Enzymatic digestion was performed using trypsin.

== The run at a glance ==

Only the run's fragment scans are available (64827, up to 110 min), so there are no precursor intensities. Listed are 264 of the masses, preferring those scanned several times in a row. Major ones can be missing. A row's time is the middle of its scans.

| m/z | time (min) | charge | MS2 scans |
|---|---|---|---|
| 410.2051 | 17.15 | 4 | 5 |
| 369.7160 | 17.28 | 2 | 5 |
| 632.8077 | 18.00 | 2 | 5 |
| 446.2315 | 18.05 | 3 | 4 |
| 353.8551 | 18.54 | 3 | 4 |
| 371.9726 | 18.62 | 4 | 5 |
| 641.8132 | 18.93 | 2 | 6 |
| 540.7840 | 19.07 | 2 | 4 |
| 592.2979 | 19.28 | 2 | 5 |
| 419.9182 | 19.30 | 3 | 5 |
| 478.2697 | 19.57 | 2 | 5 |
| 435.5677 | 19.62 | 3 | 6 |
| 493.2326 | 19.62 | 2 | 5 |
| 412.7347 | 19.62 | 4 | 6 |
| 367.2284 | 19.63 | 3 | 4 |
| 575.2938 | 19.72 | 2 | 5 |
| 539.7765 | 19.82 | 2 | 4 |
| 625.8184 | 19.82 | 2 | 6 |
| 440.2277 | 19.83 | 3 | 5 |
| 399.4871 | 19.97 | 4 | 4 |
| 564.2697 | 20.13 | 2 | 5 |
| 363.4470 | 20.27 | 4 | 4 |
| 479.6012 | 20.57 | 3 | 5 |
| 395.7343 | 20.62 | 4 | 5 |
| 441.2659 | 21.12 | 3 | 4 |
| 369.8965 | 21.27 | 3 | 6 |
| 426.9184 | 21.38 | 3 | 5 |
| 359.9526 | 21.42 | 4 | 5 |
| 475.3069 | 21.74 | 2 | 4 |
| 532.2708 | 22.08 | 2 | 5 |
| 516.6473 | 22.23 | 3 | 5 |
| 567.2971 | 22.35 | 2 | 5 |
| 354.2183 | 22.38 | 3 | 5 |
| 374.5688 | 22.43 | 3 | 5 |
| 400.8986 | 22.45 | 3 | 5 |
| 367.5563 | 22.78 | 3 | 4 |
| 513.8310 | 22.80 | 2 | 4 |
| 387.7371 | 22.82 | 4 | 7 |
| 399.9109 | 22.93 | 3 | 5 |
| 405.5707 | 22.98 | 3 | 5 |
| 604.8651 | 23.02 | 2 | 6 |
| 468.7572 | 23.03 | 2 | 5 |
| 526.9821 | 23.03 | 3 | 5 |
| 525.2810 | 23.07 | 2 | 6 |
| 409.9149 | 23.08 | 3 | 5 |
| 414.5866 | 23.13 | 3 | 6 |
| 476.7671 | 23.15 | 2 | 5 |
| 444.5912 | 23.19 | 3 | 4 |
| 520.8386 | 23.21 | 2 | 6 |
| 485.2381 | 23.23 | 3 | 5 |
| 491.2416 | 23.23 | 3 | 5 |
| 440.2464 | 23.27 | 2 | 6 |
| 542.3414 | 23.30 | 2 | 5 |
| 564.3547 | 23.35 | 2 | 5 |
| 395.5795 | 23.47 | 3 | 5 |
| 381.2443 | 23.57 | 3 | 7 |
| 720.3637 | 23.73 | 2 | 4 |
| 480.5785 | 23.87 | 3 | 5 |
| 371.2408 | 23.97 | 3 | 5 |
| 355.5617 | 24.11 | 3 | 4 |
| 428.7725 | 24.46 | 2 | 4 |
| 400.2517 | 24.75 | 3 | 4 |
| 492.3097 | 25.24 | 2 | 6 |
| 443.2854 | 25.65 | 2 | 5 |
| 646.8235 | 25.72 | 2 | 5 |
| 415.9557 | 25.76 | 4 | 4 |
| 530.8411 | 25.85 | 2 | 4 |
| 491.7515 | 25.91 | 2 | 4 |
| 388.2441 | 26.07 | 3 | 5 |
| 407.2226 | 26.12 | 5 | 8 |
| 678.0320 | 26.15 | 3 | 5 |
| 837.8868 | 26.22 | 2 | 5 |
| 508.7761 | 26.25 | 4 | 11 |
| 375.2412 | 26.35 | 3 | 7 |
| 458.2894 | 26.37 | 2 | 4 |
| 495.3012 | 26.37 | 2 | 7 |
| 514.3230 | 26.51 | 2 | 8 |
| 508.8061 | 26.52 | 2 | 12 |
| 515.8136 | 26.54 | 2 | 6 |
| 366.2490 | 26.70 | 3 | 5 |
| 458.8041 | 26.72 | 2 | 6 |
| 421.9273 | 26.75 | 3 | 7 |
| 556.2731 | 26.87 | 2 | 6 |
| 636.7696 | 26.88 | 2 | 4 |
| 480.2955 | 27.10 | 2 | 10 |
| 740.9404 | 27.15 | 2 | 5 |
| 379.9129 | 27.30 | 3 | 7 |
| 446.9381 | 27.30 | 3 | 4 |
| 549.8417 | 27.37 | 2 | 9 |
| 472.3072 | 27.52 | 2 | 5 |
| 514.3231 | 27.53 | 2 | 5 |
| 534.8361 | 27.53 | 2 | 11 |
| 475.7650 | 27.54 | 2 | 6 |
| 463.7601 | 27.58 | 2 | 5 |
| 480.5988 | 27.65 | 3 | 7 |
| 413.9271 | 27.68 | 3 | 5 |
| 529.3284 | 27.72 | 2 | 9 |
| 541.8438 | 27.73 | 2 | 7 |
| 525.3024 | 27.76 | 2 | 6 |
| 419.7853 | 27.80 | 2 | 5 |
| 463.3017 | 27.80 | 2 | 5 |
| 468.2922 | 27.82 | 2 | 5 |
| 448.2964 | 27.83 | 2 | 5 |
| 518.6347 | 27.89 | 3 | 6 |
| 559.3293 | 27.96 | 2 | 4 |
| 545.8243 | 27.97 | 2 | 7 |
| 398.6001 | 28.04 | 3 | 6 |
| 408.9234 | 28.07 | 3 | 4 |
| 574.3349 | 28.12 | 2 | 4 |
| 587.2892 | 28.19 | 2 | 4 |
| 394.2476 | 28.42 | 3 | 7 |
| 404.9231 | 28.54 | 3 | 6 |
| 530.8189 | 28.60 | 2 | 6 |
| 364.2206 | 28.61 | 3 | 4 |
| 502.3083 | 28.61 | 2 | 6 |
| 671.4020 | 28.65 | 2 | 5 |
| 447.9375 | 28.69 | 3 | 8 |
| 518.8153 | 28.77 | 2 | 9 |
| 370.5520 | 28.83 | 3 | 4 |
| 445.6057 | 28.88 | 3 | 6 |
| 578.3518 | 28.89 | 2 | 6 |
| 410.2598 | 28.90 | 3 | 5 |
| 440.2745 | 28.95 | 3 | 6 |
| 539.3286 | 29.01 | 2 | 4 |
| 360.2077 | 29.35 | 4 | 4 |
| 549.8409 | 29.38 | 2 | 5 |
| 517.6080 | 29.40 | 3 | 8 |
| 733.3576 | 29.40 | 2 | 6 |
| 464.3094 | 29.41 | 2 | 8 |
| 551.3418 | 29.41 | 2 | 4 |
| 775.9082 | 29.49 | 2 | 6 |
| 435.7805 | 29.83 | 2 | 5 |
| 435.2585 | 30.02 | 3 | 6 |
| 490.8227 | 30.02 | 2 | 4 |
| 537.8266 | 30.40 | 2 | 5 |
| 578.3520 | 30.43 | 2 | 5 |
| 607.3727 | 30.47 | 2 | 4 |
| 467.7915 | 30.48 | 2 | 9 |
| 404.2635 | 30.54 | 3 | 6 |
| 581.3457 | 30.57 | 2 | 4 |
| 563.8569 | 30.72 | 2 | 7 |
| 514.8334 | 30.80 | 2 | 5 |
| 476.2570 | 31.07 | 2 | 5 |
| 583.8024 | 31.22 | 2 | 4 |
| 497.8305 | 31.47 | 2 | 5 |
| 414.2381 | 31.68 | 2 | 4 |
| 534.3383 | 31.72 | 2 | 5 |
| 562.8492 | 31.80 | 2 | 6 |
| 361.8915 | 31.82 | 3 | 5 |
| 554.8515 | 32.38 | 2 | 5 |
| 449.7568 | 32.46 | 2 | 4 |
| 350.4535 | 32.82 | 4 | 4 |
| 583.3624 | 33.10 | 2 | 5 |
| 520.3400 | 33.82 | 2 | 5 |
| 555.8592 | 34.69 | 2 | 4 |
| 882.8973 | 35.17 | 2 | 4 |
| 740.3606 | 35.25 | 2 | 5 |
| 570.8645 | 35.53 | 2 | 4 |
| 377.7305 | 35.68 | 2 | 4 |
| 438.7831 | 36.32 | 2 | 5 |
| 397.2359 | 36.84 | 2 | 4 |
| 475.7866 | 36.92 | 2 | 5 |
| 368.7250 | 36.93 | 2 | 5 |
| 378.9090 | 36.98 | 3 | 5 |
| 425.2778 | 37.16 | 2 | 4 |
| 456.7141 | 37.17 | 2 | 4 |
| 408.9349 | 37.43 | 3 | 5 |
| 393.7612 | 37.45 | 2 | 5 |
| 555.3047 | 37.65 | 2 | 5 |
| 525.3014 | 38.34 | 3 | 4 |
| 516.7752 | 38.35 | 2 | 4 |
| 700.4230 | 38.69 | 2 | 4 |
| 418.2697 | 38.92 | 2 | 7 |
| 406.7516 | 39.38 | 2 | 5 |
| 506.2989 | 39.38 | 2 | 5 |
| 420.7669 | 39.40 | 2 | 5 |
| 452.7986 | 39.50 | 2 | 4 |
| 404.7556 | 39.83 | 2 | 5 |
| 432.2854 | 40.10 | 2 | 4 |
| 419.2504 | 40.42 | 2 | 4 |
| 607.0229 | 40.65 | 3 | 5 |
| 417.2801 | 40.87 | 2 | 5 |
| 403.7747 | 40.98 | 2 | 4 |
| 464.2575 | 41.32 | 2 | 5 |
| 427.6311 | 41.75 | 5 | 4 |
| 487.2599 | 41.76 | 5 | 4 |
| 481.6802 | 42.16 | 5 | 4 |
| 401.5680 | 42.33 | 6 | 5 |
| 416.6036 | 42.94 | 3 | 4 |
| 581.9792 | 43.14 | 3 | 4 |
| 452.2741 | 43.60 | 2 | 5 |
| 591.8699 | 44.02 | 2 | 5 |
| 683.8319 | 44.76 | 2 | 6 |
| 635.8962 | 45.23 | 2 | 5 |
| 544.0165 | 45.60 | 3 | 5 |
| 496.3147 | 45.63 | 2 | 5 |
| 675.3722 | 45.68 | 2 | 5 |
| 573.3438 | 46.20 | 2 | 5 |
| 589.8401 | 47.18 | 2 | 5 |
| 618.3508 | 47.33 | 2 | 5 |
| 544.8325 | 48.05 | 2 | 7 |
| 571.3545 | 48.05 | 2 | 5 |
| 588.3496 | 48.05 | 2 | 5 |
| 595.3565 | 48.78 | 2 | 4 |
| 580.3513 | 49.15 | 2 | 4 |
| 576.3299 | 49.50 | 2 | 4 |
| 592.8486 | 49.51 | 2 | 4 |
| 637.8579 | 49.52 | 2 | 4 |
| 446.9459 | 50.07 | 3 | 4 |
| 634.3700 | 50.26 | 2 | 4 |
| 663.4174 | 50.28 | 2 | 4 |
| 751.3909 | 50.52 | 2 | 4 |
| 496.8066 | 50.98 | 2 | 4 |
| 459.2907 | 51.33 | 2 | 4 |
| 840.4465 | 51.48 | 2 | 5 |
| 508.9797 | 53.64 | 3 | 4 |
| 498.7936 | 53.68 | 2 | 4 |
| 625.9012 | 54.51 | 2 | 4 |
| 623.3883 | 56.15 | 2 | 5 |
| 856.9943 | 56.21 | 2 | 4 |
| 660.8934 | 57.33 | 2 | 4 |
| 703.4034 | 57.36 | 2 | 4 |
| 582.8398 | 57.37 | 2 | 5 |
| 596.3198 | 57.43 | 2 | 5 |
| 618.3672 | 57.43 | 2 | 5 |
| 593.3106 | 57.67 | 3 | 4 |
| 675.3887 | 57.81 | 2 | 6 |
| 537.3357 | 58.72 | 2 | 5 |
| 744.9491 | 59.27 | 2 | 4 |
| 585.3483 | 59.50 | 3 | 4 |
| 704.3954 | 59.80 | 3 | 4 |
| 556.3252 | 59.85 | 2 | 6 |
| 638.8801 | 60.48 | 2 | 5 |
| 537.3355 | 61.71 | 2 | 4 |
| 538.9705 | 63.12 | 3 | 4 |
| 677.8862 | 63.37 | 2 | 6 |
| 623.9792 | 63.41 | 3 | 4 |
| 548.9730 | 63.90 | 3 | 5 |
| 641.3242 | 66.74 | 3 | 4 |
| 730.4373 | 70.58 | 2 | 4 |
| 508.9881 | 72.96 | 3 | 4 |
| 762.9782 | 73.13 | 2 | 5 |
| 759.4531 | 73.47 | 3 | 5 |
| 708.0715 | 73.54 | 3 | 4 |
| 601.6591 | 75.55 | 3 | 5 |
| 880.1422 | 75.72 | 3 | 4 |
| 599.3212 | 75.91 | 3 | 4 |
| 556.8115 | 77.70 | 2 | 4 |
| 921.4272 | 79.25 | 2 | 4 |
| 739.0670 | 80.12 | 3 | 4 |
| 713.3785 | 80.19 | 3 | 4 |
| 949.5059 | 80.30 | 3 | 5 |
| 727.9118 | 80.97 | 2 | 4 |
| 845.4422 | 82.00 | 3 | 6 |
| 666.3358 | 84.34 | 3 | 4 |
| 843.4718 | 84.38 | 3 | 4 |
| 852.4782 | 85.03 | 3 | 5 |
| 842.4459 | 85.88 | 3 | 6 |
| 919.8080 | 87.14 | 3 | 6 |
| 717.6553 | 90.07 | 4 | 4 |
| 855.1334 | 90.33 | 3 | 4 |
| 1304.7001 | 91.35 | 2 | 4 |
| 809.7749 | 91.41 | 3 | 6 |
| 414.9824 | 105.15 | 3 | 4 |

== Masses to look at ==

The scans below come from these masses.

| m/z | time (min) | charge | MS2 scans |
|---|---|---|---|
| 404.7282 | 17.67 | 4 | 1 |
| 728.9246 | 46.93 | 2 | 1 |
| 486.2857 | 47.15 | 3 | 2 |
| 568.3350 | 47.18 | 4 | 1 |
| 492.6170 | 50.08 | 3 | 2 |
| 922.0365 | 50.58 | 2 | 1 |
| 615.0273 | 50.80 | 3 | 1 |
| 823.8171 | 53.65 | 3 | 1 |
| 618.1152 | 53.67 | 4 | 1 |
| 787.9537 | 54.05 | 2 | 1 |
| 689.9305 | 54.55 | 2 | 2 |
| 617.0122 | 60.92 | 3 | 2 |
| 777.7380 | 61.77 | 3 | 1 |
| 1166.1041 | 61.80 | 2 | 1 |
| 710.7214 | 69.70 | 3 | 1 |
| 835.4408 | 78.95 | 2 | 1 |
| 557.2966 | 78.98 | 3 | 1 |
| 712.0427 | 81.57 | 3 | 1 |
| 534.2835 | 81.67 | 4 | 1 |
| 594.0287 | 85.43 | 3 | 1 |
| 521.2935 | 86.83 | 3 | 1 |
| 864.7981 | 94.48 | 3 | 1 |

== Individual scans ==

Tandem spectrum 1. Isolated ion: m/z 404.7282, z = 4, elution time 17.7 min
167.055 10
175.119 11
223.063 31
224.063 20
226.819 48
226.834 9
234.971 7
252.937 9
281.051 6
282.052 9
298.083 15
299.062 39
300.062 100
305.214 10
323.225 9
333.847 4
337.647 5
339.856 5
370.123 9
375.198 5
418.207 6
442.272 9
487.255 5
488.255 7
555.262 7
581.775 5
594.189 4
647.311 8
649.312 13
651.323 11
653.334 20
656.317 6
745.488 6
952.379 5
Plausible peptides: not identified

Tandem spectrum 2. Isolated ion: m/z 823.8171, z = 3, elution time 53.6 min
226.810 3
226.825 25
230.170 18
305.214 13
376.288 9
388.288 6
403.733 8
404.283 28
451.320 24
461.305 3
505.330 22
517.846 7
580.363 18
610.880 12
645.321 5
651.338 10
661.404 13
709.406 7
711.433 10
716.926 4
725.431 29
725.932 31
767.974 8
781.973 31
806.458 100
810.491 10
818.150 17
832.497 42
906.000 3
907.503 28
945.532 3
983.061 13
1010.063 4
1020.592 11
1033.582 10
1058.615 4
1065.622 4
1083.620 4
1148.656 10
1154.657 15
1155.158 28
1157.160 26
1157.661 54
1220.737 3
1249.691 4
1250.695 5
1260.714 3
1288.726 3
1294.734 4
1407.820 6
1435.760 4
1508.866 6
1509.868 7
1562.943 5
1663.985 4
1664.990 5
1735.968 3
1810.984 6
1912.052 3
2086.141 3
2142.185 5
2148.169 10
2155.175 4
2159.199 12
Plausible peptides: {"[+304.2071]-VTPK[+304.2071]GETQLTPEEK[+304.2071]": "very high, 99%"}
Fragment matches: intact tag (305.214); a1 (376.288); y4^2+ (403.733); b1 (404.283); y1 (451.320); b2 (505.330); b4^2+ (517.846); y2 (580.363); b6^2+ (610.880); b7^2+ (661.404); y3 (709.406); b8^2+ (725.431); b8^2+ isotope (725.932); b9^2+ (781.973); y4 (806.458); p-NH3^3+ (818.150); b10^2+ (832.497); y5 (907.503); internal PK[+304.2071]GETQ (945.532); y12^2+ (983.061); b13^2+ (1010.063); y6 (1020.592); y13^2+ (1033.582); y7 (1148.656); y8 (1249.691); y8 isotope (1250.695); y10 (1435.760); b9 (1562.943); b10 (1663.985); b10 isotope (1664.990)

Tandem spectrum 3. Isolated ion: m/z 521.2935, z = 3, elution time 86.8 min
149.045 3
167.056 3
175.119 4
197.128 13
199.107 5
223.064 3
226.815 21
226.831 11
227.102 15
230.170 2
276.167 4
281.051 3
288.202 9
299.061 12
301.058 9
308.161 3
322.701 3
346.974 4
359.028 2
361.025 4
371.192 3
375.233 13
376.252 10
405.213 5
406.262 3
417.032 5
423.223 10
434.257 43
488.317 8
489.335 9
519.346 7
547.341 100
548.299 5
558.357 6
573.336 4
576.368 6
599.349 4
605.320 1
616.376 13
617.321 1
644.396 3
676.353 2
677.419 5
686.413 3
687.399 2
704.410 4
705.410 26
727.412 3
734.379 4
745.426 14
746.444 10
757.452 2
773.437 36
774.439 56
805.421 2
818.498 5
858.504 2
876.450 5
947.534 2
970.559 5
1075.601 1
Plausible peptides: {"[+304.2071]-GEGWAAIVADLR": "high, 90%"}
Fragment matches: y1 (175.119); y2 (288.202); b3 (548.299); y5 (573.336); y6 (686.413); b4 (734.379); y7 (757.452); b5 (805.421); b6 (876.450)
Likely co-fragmented peptide: [+304.2071]-ALSELEQIVTR (3+, m/z 521.64): y2 (276.167); y3 (375.233); y4 (488.317); b2 (489.335); b3 (576.368); y5 (616.376); b4 (705.410); b5 (818.498); y7 (858.504); b6 (947.534); b7 (1075.601)

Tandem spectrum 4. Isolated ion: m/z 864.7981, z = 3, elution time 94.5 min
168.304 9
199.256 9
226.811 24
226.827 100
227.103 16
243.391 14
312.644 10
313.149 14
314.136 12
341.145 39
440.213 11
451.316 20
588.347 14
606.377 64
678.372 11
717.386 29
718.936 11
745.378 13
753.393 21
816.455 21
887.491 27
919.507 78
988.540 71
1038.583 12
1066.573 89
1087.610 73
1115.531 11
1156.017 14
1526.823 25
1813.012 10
Plausible peptides: {"[+304.2071]-TSLPTDFPENVVTAVESNVLR": "high, 90%"}
Fragment matches: internal PE (227.103); internal PTD (314.136); internal PEN (341.145); internal PENV (440.213); y5 (588.347); b3 (606.377); y6 (717.386); y7 (816.455); y8 (887.491); b6 (919.507); y9 (988.540); a7 (1038.583); b7 (1066.573); y10 (1087.610); y14 (1526.823)

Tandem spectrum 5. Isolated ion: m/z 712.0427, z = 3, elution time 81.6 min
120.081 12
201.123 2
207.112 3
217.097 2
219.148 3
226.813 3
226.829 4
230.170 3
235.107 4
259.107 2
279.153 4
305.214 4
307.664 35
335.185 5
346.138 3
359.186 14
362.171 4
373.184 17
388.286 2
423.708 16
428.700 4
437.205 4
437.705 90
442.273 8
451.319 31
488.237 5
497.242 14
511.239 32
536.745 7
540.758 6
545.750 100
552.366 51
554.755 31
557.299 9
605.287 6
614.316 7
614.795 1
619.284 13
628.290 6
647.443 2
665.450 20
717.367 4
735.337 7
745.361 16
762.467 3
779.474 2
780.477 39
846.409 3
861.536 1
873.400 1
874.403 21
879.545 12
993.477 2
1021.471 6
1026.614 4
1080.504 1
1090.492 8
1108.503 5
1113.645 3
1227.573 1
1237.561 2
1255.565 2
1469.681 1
Plausible peptides: {"[+304.2071]-HDGMEFSFVDLTK[+304.2071]": "very high, 99%"}
Fragment matches: imm. F (120.081); internal FS-CO (207.112); internal FS-H2O (217.097); internal FS (235.107); b2^2+ (279.153); intact tag (305.214); b3^2+ (307.664); internal FVD (362.171); b4^2+ (373.184); b5-H2O^2+ (428.700); b5^2+ (437.705); b1 (442.273); y1 (451.319); b6^2+ (511.239); b7-H2O^2+ (545.750); y2 (552.366); b7^2+ (554.755); b2 (557.299); b3 (614.316); b8-H2O^2+ (619.284); b8^2+ (628.290); y3-H2O (647.443); y3 (665.450); a4 (717.367); b10^2+ (735.337); b4 (745.361); y4-H2O (762.467); y4 (780.477); a5 (846.409); y5-H2O (861.536); b5 (874.403); y5 (879.545); a6 (993.477); b6 (1021.471); y6 (1026.614); a7 (1080.504); b7-H2O (1090.492); b7 (1108.503); y7 (1113.645); a8 (1227.573); b8-H2O (1237.561); b8 (1255.565)

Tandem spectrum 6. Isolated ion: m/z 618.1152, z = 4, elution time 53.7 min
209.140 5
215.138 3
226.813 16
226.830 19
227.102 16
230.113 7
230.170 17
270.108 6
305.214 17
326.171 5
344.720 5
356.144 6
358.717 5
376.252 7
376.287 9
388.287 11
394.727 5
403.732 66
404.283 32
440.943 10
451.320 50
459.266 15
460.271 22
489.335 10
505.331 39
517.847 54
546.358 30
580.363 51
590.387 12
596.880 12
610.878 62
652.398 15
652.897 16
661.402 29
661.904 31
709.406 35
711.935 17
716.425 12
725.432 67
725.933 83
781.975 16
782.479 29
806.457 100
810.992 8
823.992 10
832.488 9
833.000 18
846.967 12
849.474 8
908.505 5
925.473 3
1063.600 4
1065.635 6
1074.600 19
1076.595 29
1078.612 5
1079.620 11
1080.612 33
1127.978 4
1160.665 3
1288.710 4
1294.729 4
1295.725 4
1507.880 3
Same neutral mass as scan 2, in a different charge state and at about the same time. The peaks in common include scan 2's b7^2+, b8^2+, b9^2+, y1, y2, y3, y4 and y4^2+.
Plausible peptides: {"[+304.2071]-VTPK[+304.2071]GETQLTPEEK[+304.2071]": "very high, 99%"}
Fragment matches: internal LT (215.138); internal PE (227.102); internal TQ (230.113); intact tag (305.214); internal PEE (356.144); a1 (376.287); y4-H2O^2+ (394.727); y4^2+ (403.732); b1 (404.283); y1 (451.320); b2 (505.331); b4^2+ (517.847); b5^2+ (546.358); y2 (580.363); b6^2+ (610.878); b7-H2O^2+ (652.398); b7-H2O^2+ isotope (652.897); b7^2+ (661.402); b7^2+ isotope (661.904); y3 (709.406); b8-H2O^2+ (716.425); b8^2+ (725.432); b8^2+ isotope (725.933); b9^2+ (781.975); b9^2+ isotope (782.479); y4 (806.457)

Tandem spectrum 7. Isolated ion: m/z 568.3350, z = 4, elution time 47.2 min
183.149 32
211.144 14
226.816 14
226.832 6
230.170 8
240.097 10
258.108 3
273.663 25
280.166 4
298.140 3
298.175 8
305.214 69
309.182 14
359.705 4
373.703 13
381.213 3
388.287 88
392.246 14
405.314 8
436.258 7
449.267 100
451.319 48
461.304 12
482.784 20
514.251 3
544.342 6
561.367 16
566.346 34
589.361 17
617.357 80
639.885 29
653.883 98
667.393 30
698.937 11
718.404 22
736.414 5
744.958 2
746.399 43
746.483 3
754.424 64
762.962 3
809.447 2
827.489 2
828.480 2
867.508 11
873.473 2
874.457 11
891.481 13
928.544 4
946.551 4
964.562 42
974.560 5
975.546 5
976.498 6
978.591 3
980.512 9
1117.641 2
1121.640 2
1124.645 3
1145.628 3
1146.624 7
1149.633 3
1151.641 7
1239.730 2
Plausible peptides: {"[+304.2071]-SGPAEQK[+304.2071]PLSTDK[+304.2071]": "very high, 99%"}
Fragment matches: internal PL-CO (183.149); internal PL (211.144); internal EQ-H2O (240.097); internal EQ (258.108); internal PLS-H2O (280.166); internal PAE (298.140); internal PLS (298.175); intact tag (305.214); b1 (392.246); b2 (449.267); y1 (451.319); y6^2+ (482.784); internal PLSTD (514.251); internal QK[+304.2071] (561.367); y2 (566.346); a4 (589.361); b4 (617.357); b7^2+ (653.883); y3 (667.393); y7^2+ (698.937); a5 (718.404); y4-H2O (736.414); b5 (746.399); y4 (754.424); y8^2+ (762.962); y9^2+ (827.489); y5 (867.508); b6 (874.457); y6-H2O (946.551); y6 (964.562)

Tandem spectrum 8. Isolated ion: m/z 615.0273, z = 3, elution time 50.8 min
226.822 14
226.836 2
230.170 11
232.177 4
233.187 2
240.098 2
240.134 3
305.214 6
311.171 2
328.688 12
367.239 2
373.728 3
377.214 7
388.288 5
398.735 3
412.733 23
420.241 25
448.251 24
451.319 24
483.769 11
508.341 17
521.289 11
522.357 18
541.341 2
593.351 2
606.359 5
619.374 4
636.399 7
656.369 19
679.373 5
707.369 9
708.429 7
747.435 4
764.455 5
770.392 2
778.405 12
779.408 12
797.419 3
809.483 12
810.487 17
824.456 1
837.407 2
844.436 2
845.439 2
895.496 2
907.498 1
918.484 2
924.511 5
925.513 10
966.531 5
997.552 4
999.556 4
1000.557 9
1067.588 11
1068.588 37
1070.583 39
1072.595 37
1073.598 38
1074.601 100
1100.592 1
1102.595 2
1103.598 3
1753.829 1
Plausible peptides: {"[+304.2071]-HVDPAAAIQQGK[+304.2071]": "very high, 99%"}
Fragment matches: internal PAA (240.134); intact tag (305.214); internal PAAA (311.171); b3^2+ (328.688); b4^2+ (377.214); b5^2+ (412.733); b6^2+ (448.251); y1 (451.319); b7^2+ (483.769); y2 (508.341); b2 (541.341); y3-NH3 (619.374); y3 (636.399); b3 (656.369); y4-NH3 (747.435); y4 (764.455); b5 (824.456); b6 (895.496); b7 (966.531)

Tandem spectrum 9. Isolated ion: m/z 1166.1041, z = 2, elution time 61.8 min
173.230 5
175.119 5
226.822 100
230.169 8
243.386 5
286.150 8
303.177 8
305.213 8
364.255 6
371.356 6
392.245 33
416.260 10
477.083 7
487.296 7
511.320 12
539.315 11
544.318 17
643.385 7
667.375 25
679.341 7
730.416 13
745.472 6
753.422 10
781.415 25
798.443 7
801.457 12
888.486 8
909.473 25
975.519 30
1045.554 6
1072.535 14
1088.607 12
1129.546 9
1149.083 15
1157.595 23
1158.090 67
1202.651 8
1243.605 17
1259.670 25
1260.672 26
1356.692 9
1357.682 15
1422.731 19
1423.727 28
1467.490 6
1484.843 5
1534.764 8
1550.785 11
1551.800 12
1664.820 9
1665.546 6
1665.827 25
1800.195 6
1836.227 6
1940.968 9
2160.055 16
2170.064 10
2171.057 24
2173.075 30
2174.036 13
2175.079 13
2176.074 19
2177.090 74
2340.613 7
Plausible peptides: {"[+304.2071]-SFQNQYGNISSASVGAIQR": "very high, 99%"}
Fragment matches: y1 (175.119); y2-NH3 (286.150); y2 (303.177); intact tag (305.213); a1 (364.255); b1 (392.245); y3 (416.260); y4 (487.296); a2 (511.320); b2 (539.315); y5 (544.318); y6 (643.385); b3 (667.375); y7 (730.416); a4 (753.422); b4 (781.415); y8 (801.457); y9 (888.486); b5 (909.473); y10 (975.519); b6 (1072.535); y11 (1088.607); b7 (1129.546); p-NH3^2+ (1157.595); y12 (1202.651); b8 (1243.605); y13 (1259.670); y13 isotope (1260.672); b9 (1356.692); y14 (1422.731); y14 isotope (1423.727); y15 (1550.785); y15 isotope (1551.800); y16 (1664.820)

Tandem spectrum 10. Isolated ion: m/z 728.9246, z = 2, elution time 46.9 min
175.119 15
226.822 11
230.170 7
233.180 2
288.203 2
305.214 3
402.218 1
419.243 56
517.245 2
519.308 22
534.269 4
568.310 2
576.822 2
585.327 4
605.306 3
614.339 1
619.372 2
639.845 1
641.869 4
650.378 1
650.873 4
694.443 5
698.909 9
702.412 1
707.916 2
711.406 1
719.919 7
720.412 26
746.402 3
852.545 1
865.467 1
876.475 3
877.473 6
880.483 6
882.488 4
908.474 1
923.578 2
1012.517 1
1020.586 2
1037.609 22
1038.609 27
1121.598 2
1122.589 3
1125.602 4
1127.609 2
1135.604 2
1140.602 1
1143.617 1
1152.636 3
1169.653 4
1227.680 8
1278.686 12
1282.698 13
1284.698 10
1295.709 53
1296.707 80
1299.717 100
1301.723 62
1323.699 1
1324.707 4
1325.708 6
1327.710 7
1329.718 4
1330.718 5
Plausible peptides: {"[+304.2071]-DK[+304.2071]ADMLR": "very high, 99%"}
Fragment matches: y1 (175.119); y2 (288.203); intact tag (305.214); y3-NH3 (402.218); y3 (419.243); y4-NH3 (517.245); y6^2+ (519.308); y4 (534.269); b5^2+ (585.327); y5 (605.306); internal K[+304.2071]AD (619.372); b6^2+ (641.869); p-H2O^2+ (719.919); p-NH3^2+ (720.412); b2 (852.545); b3 (923.578); y6 (1037.609); b4 (1038.609); b5 (1169.653)

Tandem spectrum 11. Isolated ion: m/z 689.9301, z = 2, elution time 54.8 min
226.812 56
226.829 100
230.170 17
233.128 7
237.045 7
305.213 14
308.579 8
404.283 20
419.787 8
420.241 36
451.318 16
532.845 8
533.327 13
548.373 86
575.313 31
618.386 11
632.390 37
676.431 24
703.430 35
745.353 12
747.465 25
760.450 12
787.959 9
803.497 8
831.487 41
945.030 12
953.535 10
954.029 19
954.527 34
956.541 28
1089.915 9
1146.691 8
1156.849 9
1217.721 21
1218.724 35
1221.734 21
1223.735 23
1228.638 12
Plausible peptides: {"[+304.2071]-DLVAGAPK[+304.2071]": "very high, 99%"}
Fragment matches: intact tag (305.213); b1 (420.241); y1 (451.318); b2 (533.327); y2 (548.373); b3 (632.390); y4 (676.431); b4 (703.430); y5 (747.465); b5 (760.450); a6 (803.497); b6 (831.487)

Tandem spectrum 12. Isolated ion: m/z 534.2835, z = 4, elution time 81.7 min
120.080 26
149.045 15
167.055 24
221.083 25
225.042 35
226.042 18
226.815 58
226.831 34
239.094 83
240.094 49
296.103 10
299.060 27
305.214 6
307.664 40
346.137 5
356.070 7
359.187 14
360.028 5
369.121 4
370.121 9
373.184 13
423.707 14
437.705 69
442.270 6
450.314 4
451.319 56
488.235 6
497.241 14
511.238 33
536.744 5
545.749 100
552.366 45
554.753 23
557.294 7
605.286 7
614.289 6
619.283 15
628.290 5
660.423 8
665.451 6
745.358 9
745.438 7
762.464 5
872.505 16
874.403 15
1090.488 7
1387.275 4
The same neutral mass as scan 5, at another charge and at about the same time. Recurring here: that scan's b5, b5^2+, b6^2+, b7^2+, b8^2+, y1, y2 and y3.
Plausible peptides: {"[+304.2071]-HDGMEFSFVDLTK[+304.2071]": "very high, 99%"}
Fragment matches: imm. F (120.080); intact tag (305.214); b3^2+ (307.664); b4^2+ (373.184); b5^2+ (437.705); b1 (442.270); y1 (451.319); b6^2+ (511.238); b7-H2O^2+ (545.749); y2 (552.366); b7^2+ (554.753); b2 (557.294); b8-H2O^2+ (619.283); b8^2+ (628.290); y3 (665.451); b4 (745.358); y4-H2O (762.464); b5 (874.403); b7-H2O (1090.488)

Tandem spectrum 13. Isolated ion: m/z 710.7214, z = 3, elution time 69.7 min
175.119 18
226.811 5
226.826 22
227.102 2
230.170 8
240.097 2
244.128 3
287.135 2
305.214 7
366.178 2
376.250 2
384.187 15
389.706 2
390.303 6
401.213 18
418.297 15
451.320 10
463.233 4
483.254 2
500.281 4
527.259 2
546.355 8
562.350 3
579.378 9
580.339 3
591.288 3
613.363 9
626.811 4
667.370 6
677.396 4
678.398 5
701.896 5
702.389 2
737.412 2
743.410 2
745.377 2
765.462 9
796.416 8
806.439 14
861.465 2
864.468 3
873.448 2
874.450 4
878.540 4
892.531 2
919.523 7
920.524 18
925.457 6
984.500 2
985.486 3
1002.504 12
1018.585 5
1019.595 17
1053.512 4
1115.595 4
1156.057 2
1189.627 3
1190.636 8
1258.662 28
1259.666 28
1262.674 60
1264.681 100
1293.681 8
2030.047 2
Plausible peptides: {"[+304.2071]-AGFSEEQQAIWQK[+304.2071]": "high, 90%"}
Fragment matches: intact tag (305.214); b1 (376.250); y1 (451.320); y2-NH3 (562.350); y2 (579.378); b3 (580.339); b4 (667.370); y3 (765.462); b5 (796.416); y4 (878.540); b6 (925.457); b7 (1053.512)
Likely co-fragmented peptide: [+304.2071]-LQMELVPER (2+, m/z 709.90): y1 (175.119); y3 (401.213); y4 (500.281); b2 (546.355); y5 (613.363); b3 (677.396); b4 (806.439); y7 (873.448); b5 (919.523); b6 (1018.585)

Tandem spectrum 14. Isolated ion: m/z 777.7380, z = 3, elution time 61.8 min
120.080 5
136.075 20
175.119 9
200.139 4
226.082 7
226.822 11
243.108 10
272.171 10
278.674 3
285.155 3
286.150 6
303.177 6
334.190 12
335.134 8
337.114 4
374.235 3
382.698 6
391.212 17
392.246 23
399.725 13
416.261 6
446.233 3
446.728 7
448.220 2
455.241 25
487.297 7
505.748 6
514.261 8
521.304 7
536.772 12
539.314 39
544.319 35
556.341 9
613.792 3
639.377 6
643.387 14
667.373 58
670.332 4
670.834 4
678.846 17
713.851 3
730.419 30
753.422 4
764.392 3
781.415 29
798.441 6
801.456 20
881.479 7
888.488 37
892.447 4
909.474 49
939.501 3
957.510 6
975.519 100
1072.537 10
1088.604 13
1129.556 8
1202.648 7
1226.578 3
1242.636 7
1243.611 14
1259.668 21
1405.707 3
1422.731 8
The same neutral mass as scan 9, in a different charge state and at about the same time. Shared peaks include scan 9's y7, y8, y9, y10, y11, y12, y13 and y14.
Plausible peptides: {"[+304.2071]-SFQNQYGNISSASVGAIQR": "very high, 99%"}
Fragment matches: imm. F (120.080); imm. Y (136.075); y1 (175.119); internal QN (243.108); internal GNI (285.155); y2-NH3 (286.150); y2 (303.177); internal YGN (335.134); b1 (392.246); y3 (416.261); internal YGNI (448.220); y4 (487.297); b2-H2O (521.304); b2 (539.314); y5 (544.319); a3 (639.377); y6 (643.387); b3 (667.373); y7 (730.419); a4 (753.422); b4-NH3 (764.392); b4 (781.415); y8 (801.456); a5 (881.479); y9 (888.488); b5-NH3 (892.447); b5 (909.474); y10-H2O (957.510); y10 (975.519); b6 (1072.537); y11 (1088.604); b7 (1129.556); y12 (1202.648); b8-NH3 (1226.578); y13-NH3 (1242.636); b8 (1243.611); y13 (1259.668); y14-NH3 (1405.707); y14 (1422.731)

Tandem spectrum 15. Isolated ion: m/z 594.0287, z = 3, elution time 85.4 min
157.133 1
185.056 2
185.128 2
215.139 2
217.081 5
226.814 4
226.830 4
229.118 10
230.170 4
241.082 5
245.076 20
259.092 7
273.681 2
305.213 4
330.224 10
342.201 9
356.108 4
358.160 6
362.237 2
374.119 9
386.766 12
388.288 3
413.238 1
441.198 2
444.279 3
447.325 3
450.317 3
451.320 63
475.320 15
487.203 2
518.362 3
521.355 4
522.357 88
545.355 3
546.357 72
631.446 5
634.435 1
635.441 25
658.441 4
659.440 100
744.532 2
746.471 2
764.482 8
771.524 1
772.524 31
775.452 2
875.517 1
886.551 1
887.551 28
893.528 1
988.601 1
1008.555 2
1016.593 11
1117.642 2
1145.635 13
Plausible peptides: {"[+304.2071]-GLALLDEELAK[+304.2071]": "very high, 99%"}
Fragment matches: internal LA-CO (157.133); internal LA (185.128); internal DE-CO (217.081); internal LD (229.118); internal EE-H2O (241.082); internal DE (245.076); internal EE (259.092); intact tag (305.213); internal LLD (342.201); internal DEE-H2O (356.108); internal LDE (358.160); b1 (362.237); internal DEE (374.119); internal ALLD (413.238); a2 (447.325); y1 (451.320); b2 (475.320); internal LDEE (487.203); a3 (518.362); y2 (522.357); b3 (546.357); a4 (631.446); y3 (635.441); b4 (659.440); a5 (744.532); y4-H2O (746.471); y4 (764.482); b5 (772.524); y5-H2O (875.517); b6 (887.551); y5 (893.528); a7 (988.601); y6 (1008.555); b7 (1016.593); a8 (1117.642); b8 (1145.635)

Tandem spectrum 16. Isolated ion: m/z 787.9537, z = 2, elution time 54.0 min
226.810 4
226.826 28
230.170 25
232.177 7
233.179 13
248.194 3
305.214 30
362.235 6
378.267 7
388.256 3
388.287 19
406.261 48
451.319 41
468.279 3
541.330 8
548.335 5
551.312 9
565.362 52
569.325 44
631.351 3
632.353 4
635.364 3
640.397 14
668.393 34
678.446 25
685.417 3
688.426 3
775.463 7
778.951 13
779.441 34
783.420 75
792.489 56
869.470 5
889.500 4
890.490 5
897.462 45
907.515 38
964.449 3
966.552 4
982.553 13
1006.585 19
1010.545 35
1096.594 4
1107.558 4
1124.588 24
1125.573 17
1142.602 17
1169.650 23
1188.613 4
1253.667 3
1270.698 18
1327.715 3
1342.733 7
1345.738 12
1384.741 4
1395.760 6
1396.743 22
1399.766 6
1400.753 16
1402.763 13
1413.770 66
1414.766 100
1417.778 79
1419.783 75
Plausible peptides: {"[+304.2071]-TYVDNLNK[+304.2071]": "very high, 99%"}
Fragment matches: intact tag (305.214); a1 (378.267); b1 (406.261); y1 (451.319); a2 (541.330); y2-NH3 (548.335); b2-H2O (551.312); y2 (565.362); b2 (569.325); a3 (640.397); b3 (668.393); y3 (678.446); y4-NH3 (775.463); p-H2O^2+ (778.951); p-NH3^2+ (779.441); b4 (783.420); y4 (792.489); a5 (869.470); y5-H2O (889.500); y5-NH3 (890.490); b5 (897.462); y5 (907.515); a6 (982.553); y6 (1006.585); b6 (1010.545); a7 (1096.594); b7-NH3 (1107.558); b7 (1124.588); y7 (1169.650)

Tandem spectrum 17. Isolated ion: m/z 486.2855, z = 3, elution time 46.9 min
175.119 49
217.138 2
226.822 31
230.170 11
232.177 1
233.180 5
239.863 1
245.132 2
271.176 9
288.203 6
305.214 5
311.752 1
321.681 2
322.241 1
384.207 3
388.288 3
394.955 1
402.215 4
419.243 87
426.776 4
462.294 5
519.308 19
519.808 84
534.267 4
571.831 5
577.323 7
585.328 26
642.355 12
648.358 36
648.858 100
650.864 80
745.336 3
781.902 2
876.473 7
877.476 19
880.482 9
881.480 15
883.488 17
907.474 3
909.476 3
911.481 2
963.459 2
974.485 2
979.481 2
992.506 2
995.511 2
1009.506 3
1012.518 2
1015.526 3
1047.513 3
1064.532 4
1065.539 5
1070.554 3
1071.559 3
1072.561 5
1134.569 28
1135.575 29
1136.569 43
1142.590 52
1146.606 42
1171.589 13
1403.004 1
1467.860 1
The same neutral mass as scan 10, at another charge and at about the same time. Recurring here: that scan's b5^2+, y1, y2, y3, y4 and y6^2+.
Plausible peptides: {"[+304.2071]-DK[+304.2071]ADMLR": "very high, 99%"}
Fragment matches: y1 (175.119); y2-NH3 (271.176); y2 (288.203); intact tag (305.214); y3-NH3 (402.215); y3 (419.243); b2^2+ (426.776); b3^2+ (462.294); y6^2+ (519.308); b4^2+ (519.808); y4 (534.267); b5^2+ (585.328)

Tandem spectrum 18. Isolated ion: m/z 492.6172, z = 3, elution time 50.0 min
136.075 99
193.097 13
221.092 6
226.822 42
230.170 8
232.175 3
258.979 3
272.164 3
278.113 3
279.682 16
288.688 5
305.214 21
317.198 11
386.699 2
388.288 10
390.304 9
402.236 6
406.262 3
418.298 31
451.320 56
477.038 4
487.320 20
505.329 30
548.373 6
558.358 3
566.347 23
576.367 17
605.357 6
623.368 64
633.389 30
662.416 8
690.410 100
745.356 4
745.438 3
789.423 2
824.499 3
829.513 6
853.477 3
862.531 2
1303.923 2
Plausible peptides: {"[+304.2071]-ISAGGYGDK[+304.2071]": "very high, 99%"}
Fragment matches: imm. Y (136.075); internal GY-CO (193.097); internal GY (221.092); internal GGY (278.113); intact tag (305.214); a1 (390.304); b1 (418.298); y1 (451.320); b2-H2O (487.320); b2 (505.329); a3 (548.373); b3-H2O (558.358); y2 (566.347); b3 (576.367); y3-H2O (605.357); y3 (623.368); b4 (633.389); a5 (662.416); b5 (690.410); b6 (853.477)

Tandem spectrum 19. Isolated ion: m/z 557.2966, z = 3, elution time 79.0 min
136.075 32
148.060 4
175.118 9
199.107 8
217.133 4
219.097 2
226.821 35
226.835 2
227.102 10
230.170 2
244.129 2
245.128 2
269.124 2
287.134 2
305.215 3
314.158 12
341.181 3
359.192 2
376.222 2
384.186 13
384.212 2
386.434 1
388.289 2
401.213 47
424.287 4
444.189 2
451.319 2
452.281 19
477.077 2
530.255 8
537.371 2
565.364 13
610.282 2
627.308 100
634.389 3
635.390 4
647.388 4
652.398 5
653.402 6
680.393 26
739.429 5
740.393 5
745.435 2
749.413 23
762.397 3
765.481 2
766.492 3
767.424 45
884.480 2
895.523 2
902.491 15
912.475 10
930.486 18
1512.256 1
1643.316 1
Plausible peptides: {"[+304.2071]-FLDSYIPEPER": "very high, 99%"}
Fragment matches: imm. Y (136.075); y1 (175.118); internal PE-CO (199.107); internal PE (227.102); y2-NH3 (287.134); intact tag (305.215); y5^2+ (314.158); y3-NH3 (384.186); y3 (401.213); a1 (424.287); b1 (452.281); y4 (530.255); a2 (537.371); b2 (565.364); y5-NH3 (610.282); y5 (627.308); a3 (652.398); b3 (680.393); a4 (739.429); y6 (740.393); b4-H2O (749.413); b4 (767.424); a5 (902.491); b5-H2O (912.475); b5 (930.486)

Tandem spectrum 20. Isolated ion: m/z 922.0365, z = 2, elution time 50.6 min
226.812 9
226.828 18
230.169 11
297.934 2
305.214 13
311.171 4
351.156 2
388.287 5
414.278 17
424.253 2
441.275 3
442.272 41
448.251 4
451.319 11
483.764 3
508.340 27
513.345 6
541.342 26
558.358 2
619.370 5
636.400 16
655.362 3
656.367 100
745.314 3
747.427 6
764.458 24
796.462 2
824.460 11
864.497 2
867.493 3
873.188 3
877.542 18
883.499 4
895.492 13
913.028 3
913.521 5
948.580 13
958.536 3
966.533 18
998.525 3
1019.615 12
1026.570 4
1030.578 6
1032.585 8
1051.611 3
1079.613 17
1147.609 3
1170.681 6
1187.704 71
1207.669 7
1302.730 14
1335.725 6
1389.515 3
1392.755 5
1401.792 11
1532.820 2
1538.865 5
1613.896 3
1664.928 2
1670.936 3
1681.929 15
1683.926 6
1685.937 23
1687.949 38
Same neutral mass as scan 8, in a different charge state and at about the same time. Recurring here: scan 8's b6, b6^2+, b7, b7^2+, y1, y2, y3 and y4.
Plausible peptides: {"[+304.2071]-HVDPAAAIQQGK[+304.2071]": "very high, 99%"}
Fragment matches: intact tag (305.214); internal PAAA (311.171); a1 (414.278); internal PAAAI (424.253); b1 (442.272); b6^2+ (448.251); y1 (451.319); b7^2+ (483.764); y2 (508.340); a2 (513.345); b2 (541.342); y3-NH3 (619.370); y3 (636.400); b3 (656.367); y4-NH3 (747.427); y4 (764.458); a5 (796.462); b5 (824.460); y5 (877.542); b6 (895.492); p-H2O^2+ (913.028); p-NH3^2+ (913.521); y6 (948.580); b7 (966.533); y7 (1019.615); b8 (1079.613); y9-NH3 (1170.681); y9 (1187.704); b9 (1207.669); y10 (1302.730); b10 (1335.725); b11 (1392.755); y11 (1401.792)

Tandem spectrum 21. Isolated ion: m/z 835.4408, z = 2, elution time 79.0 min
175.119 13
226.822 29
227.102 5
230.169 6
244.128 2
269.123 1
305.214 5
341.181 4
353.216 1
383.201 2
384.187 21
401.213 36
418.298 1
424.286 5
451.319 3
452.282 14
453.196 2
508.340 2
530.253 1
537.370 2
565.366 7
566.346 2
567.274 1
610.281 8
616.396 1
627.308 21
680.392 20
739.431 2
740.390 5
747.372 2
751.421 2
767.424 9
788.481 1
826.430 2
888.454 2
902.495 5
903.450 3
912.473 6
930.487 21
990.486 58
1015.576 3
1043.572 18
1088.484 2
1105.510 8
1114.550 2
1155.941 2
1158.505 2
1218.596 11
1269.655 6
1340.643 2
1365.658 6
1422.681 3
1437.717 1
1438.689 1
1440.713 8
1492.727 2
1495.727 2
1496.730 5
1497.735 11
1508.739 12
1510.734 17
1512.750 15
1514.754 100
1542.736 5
Same neutral mass as scan 19, in a different charge state and at about the same time. Shared peaks include that scan's b3, b4, b5, y1, y3, y4, y5 and y6.
Plausible peptides: {"[+304.2071]-FLDSYIPEPER": "very high, 99%"}
Fragment matches: y1 (175.119); internal PE (227.102); intact tag (305.214); y3-H2O (383.201); y3-NH3 (384.187); y3 (401.213); a1 (424.286); b1 (452.282); internal PEPE (453.196); y4 (530.253); a2 (537.370); b2 (565.366); y5-NH3 (610.281); y5 (627.308); b3 (680.392); a4 (739.431); y6 (740.390); b4 (767.424); p-H2O^2+ (826.430); a5 (902.495); y7 (903.450); b5-H2O (912.473); b5 (930.487); y8 (990.486); a6 (1015.576); b6 (1043.572); y9-NH3 (1088.484); y9 (1105.510); y10 (1218.596); b8 (1269.655)

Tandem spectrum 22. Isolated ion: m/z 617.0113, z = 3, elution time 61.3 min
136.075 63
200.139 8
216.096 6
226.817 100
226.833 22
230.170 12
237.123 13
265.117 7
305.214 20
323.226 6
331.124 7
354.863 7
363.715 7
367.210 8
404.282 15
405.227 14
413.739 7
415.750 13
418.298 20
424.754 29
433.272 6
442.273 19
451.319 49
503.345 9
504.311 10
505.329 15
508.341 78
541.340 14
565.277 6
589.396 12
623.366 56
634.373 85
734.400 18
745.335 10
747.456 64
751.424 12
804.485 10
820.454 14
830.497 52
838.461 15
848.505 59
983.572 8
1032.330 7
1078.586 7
Plausible peptides: {"[+304.2071]-LSEITYSQN[+0.9840]GK[+304.2071]": "very high, 99%"}
Fragment matches: imm. Y (136.075); internal SQ (216.096); internal TY-CO (237.123); internal TY (265.117); intact tag (305.214); internal SQN[+0.9840] (331.124); b1 (418.298); y1 (451.319); b2 (505.329); y2 (508.341); y3 (623.366); b3 (634.373); y4-NH3 (734.400); b4 (747.456); y4 (751.424); y5-H2O (820.454); b5-H2O (830.497); y5 (838.461); b5 (848.505)

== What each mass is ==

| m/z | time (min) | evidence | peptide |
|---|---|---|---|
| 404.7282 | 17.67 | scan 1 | unknown |
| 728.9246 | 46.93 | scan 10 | [+304.2071]-DK[+304.2071]ADMLR |
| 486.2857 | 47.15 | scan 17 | [+304.2071]-DK[+304.2071]ADMLR |
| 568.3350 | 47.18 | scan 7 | [+304.2071]-SGPAEQK[+304.2071]PLSTDK[+304.2071] |
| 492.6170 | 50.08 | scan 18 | [+304.2071]-ISAGGYGDK[+304.2071] |
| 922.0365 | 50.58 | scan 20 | [+304.2071]-HVDPAAAIQQGK[+304.2071] |
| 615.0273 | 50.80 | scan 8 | [+304.2071]-HVDPAAAIQQGK[+304.2071] |
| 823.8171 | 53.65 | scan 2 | [+304.2071]-VTPK[+304.2071]GETQLTPEEK[+304.2071] |
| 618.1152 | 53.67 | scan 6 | [+304.2071]-VTPK[+304.2071]GETQLTPEEK[+304.2071] |
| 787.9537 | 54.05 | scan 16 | [+304.2071]-TYVDNLNK[+304.2071] |
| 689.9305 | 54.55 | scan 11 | [+304.2071]-DLVAGAPK[+304.2071] |
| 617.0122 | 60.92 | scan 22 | [+304.2071]-LSEITYSQN[+0.9840]GK[+304.2071] |
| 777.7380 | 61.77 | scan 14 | [+304.2071]-SFQNQYGNISSASVGAIQR |
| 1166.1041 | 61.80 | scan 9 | [+304.2071]-SFQNQYGNISSASVGAIQR |
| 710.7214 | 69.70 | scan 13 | [+304.2071]-AGFSEEQQAIWQK[+304.2071] |
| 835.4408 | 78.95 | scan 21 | [+304.2071]-FLDSYIPEPER |
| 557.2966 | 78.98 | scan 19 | [+304.2071]-FLDSYIPEPER |
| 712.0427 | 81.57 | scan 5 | [+304.2071]-HDGMEFSFVDLTK[+304.2071] |
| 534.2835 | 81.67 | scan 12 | [+304.2071]-HDGMEFSFVDLTK[+304.2071] |
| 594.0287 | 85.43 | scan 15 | [+304.2071]-GLALLDEELAK[+304.2071] |
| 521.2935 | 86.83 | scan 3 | [+304.2071]-GEGWAAIVADLR |
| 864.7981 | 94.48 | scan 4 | [+304.2071]-TSLPTDFPENVVTAVESNVLR |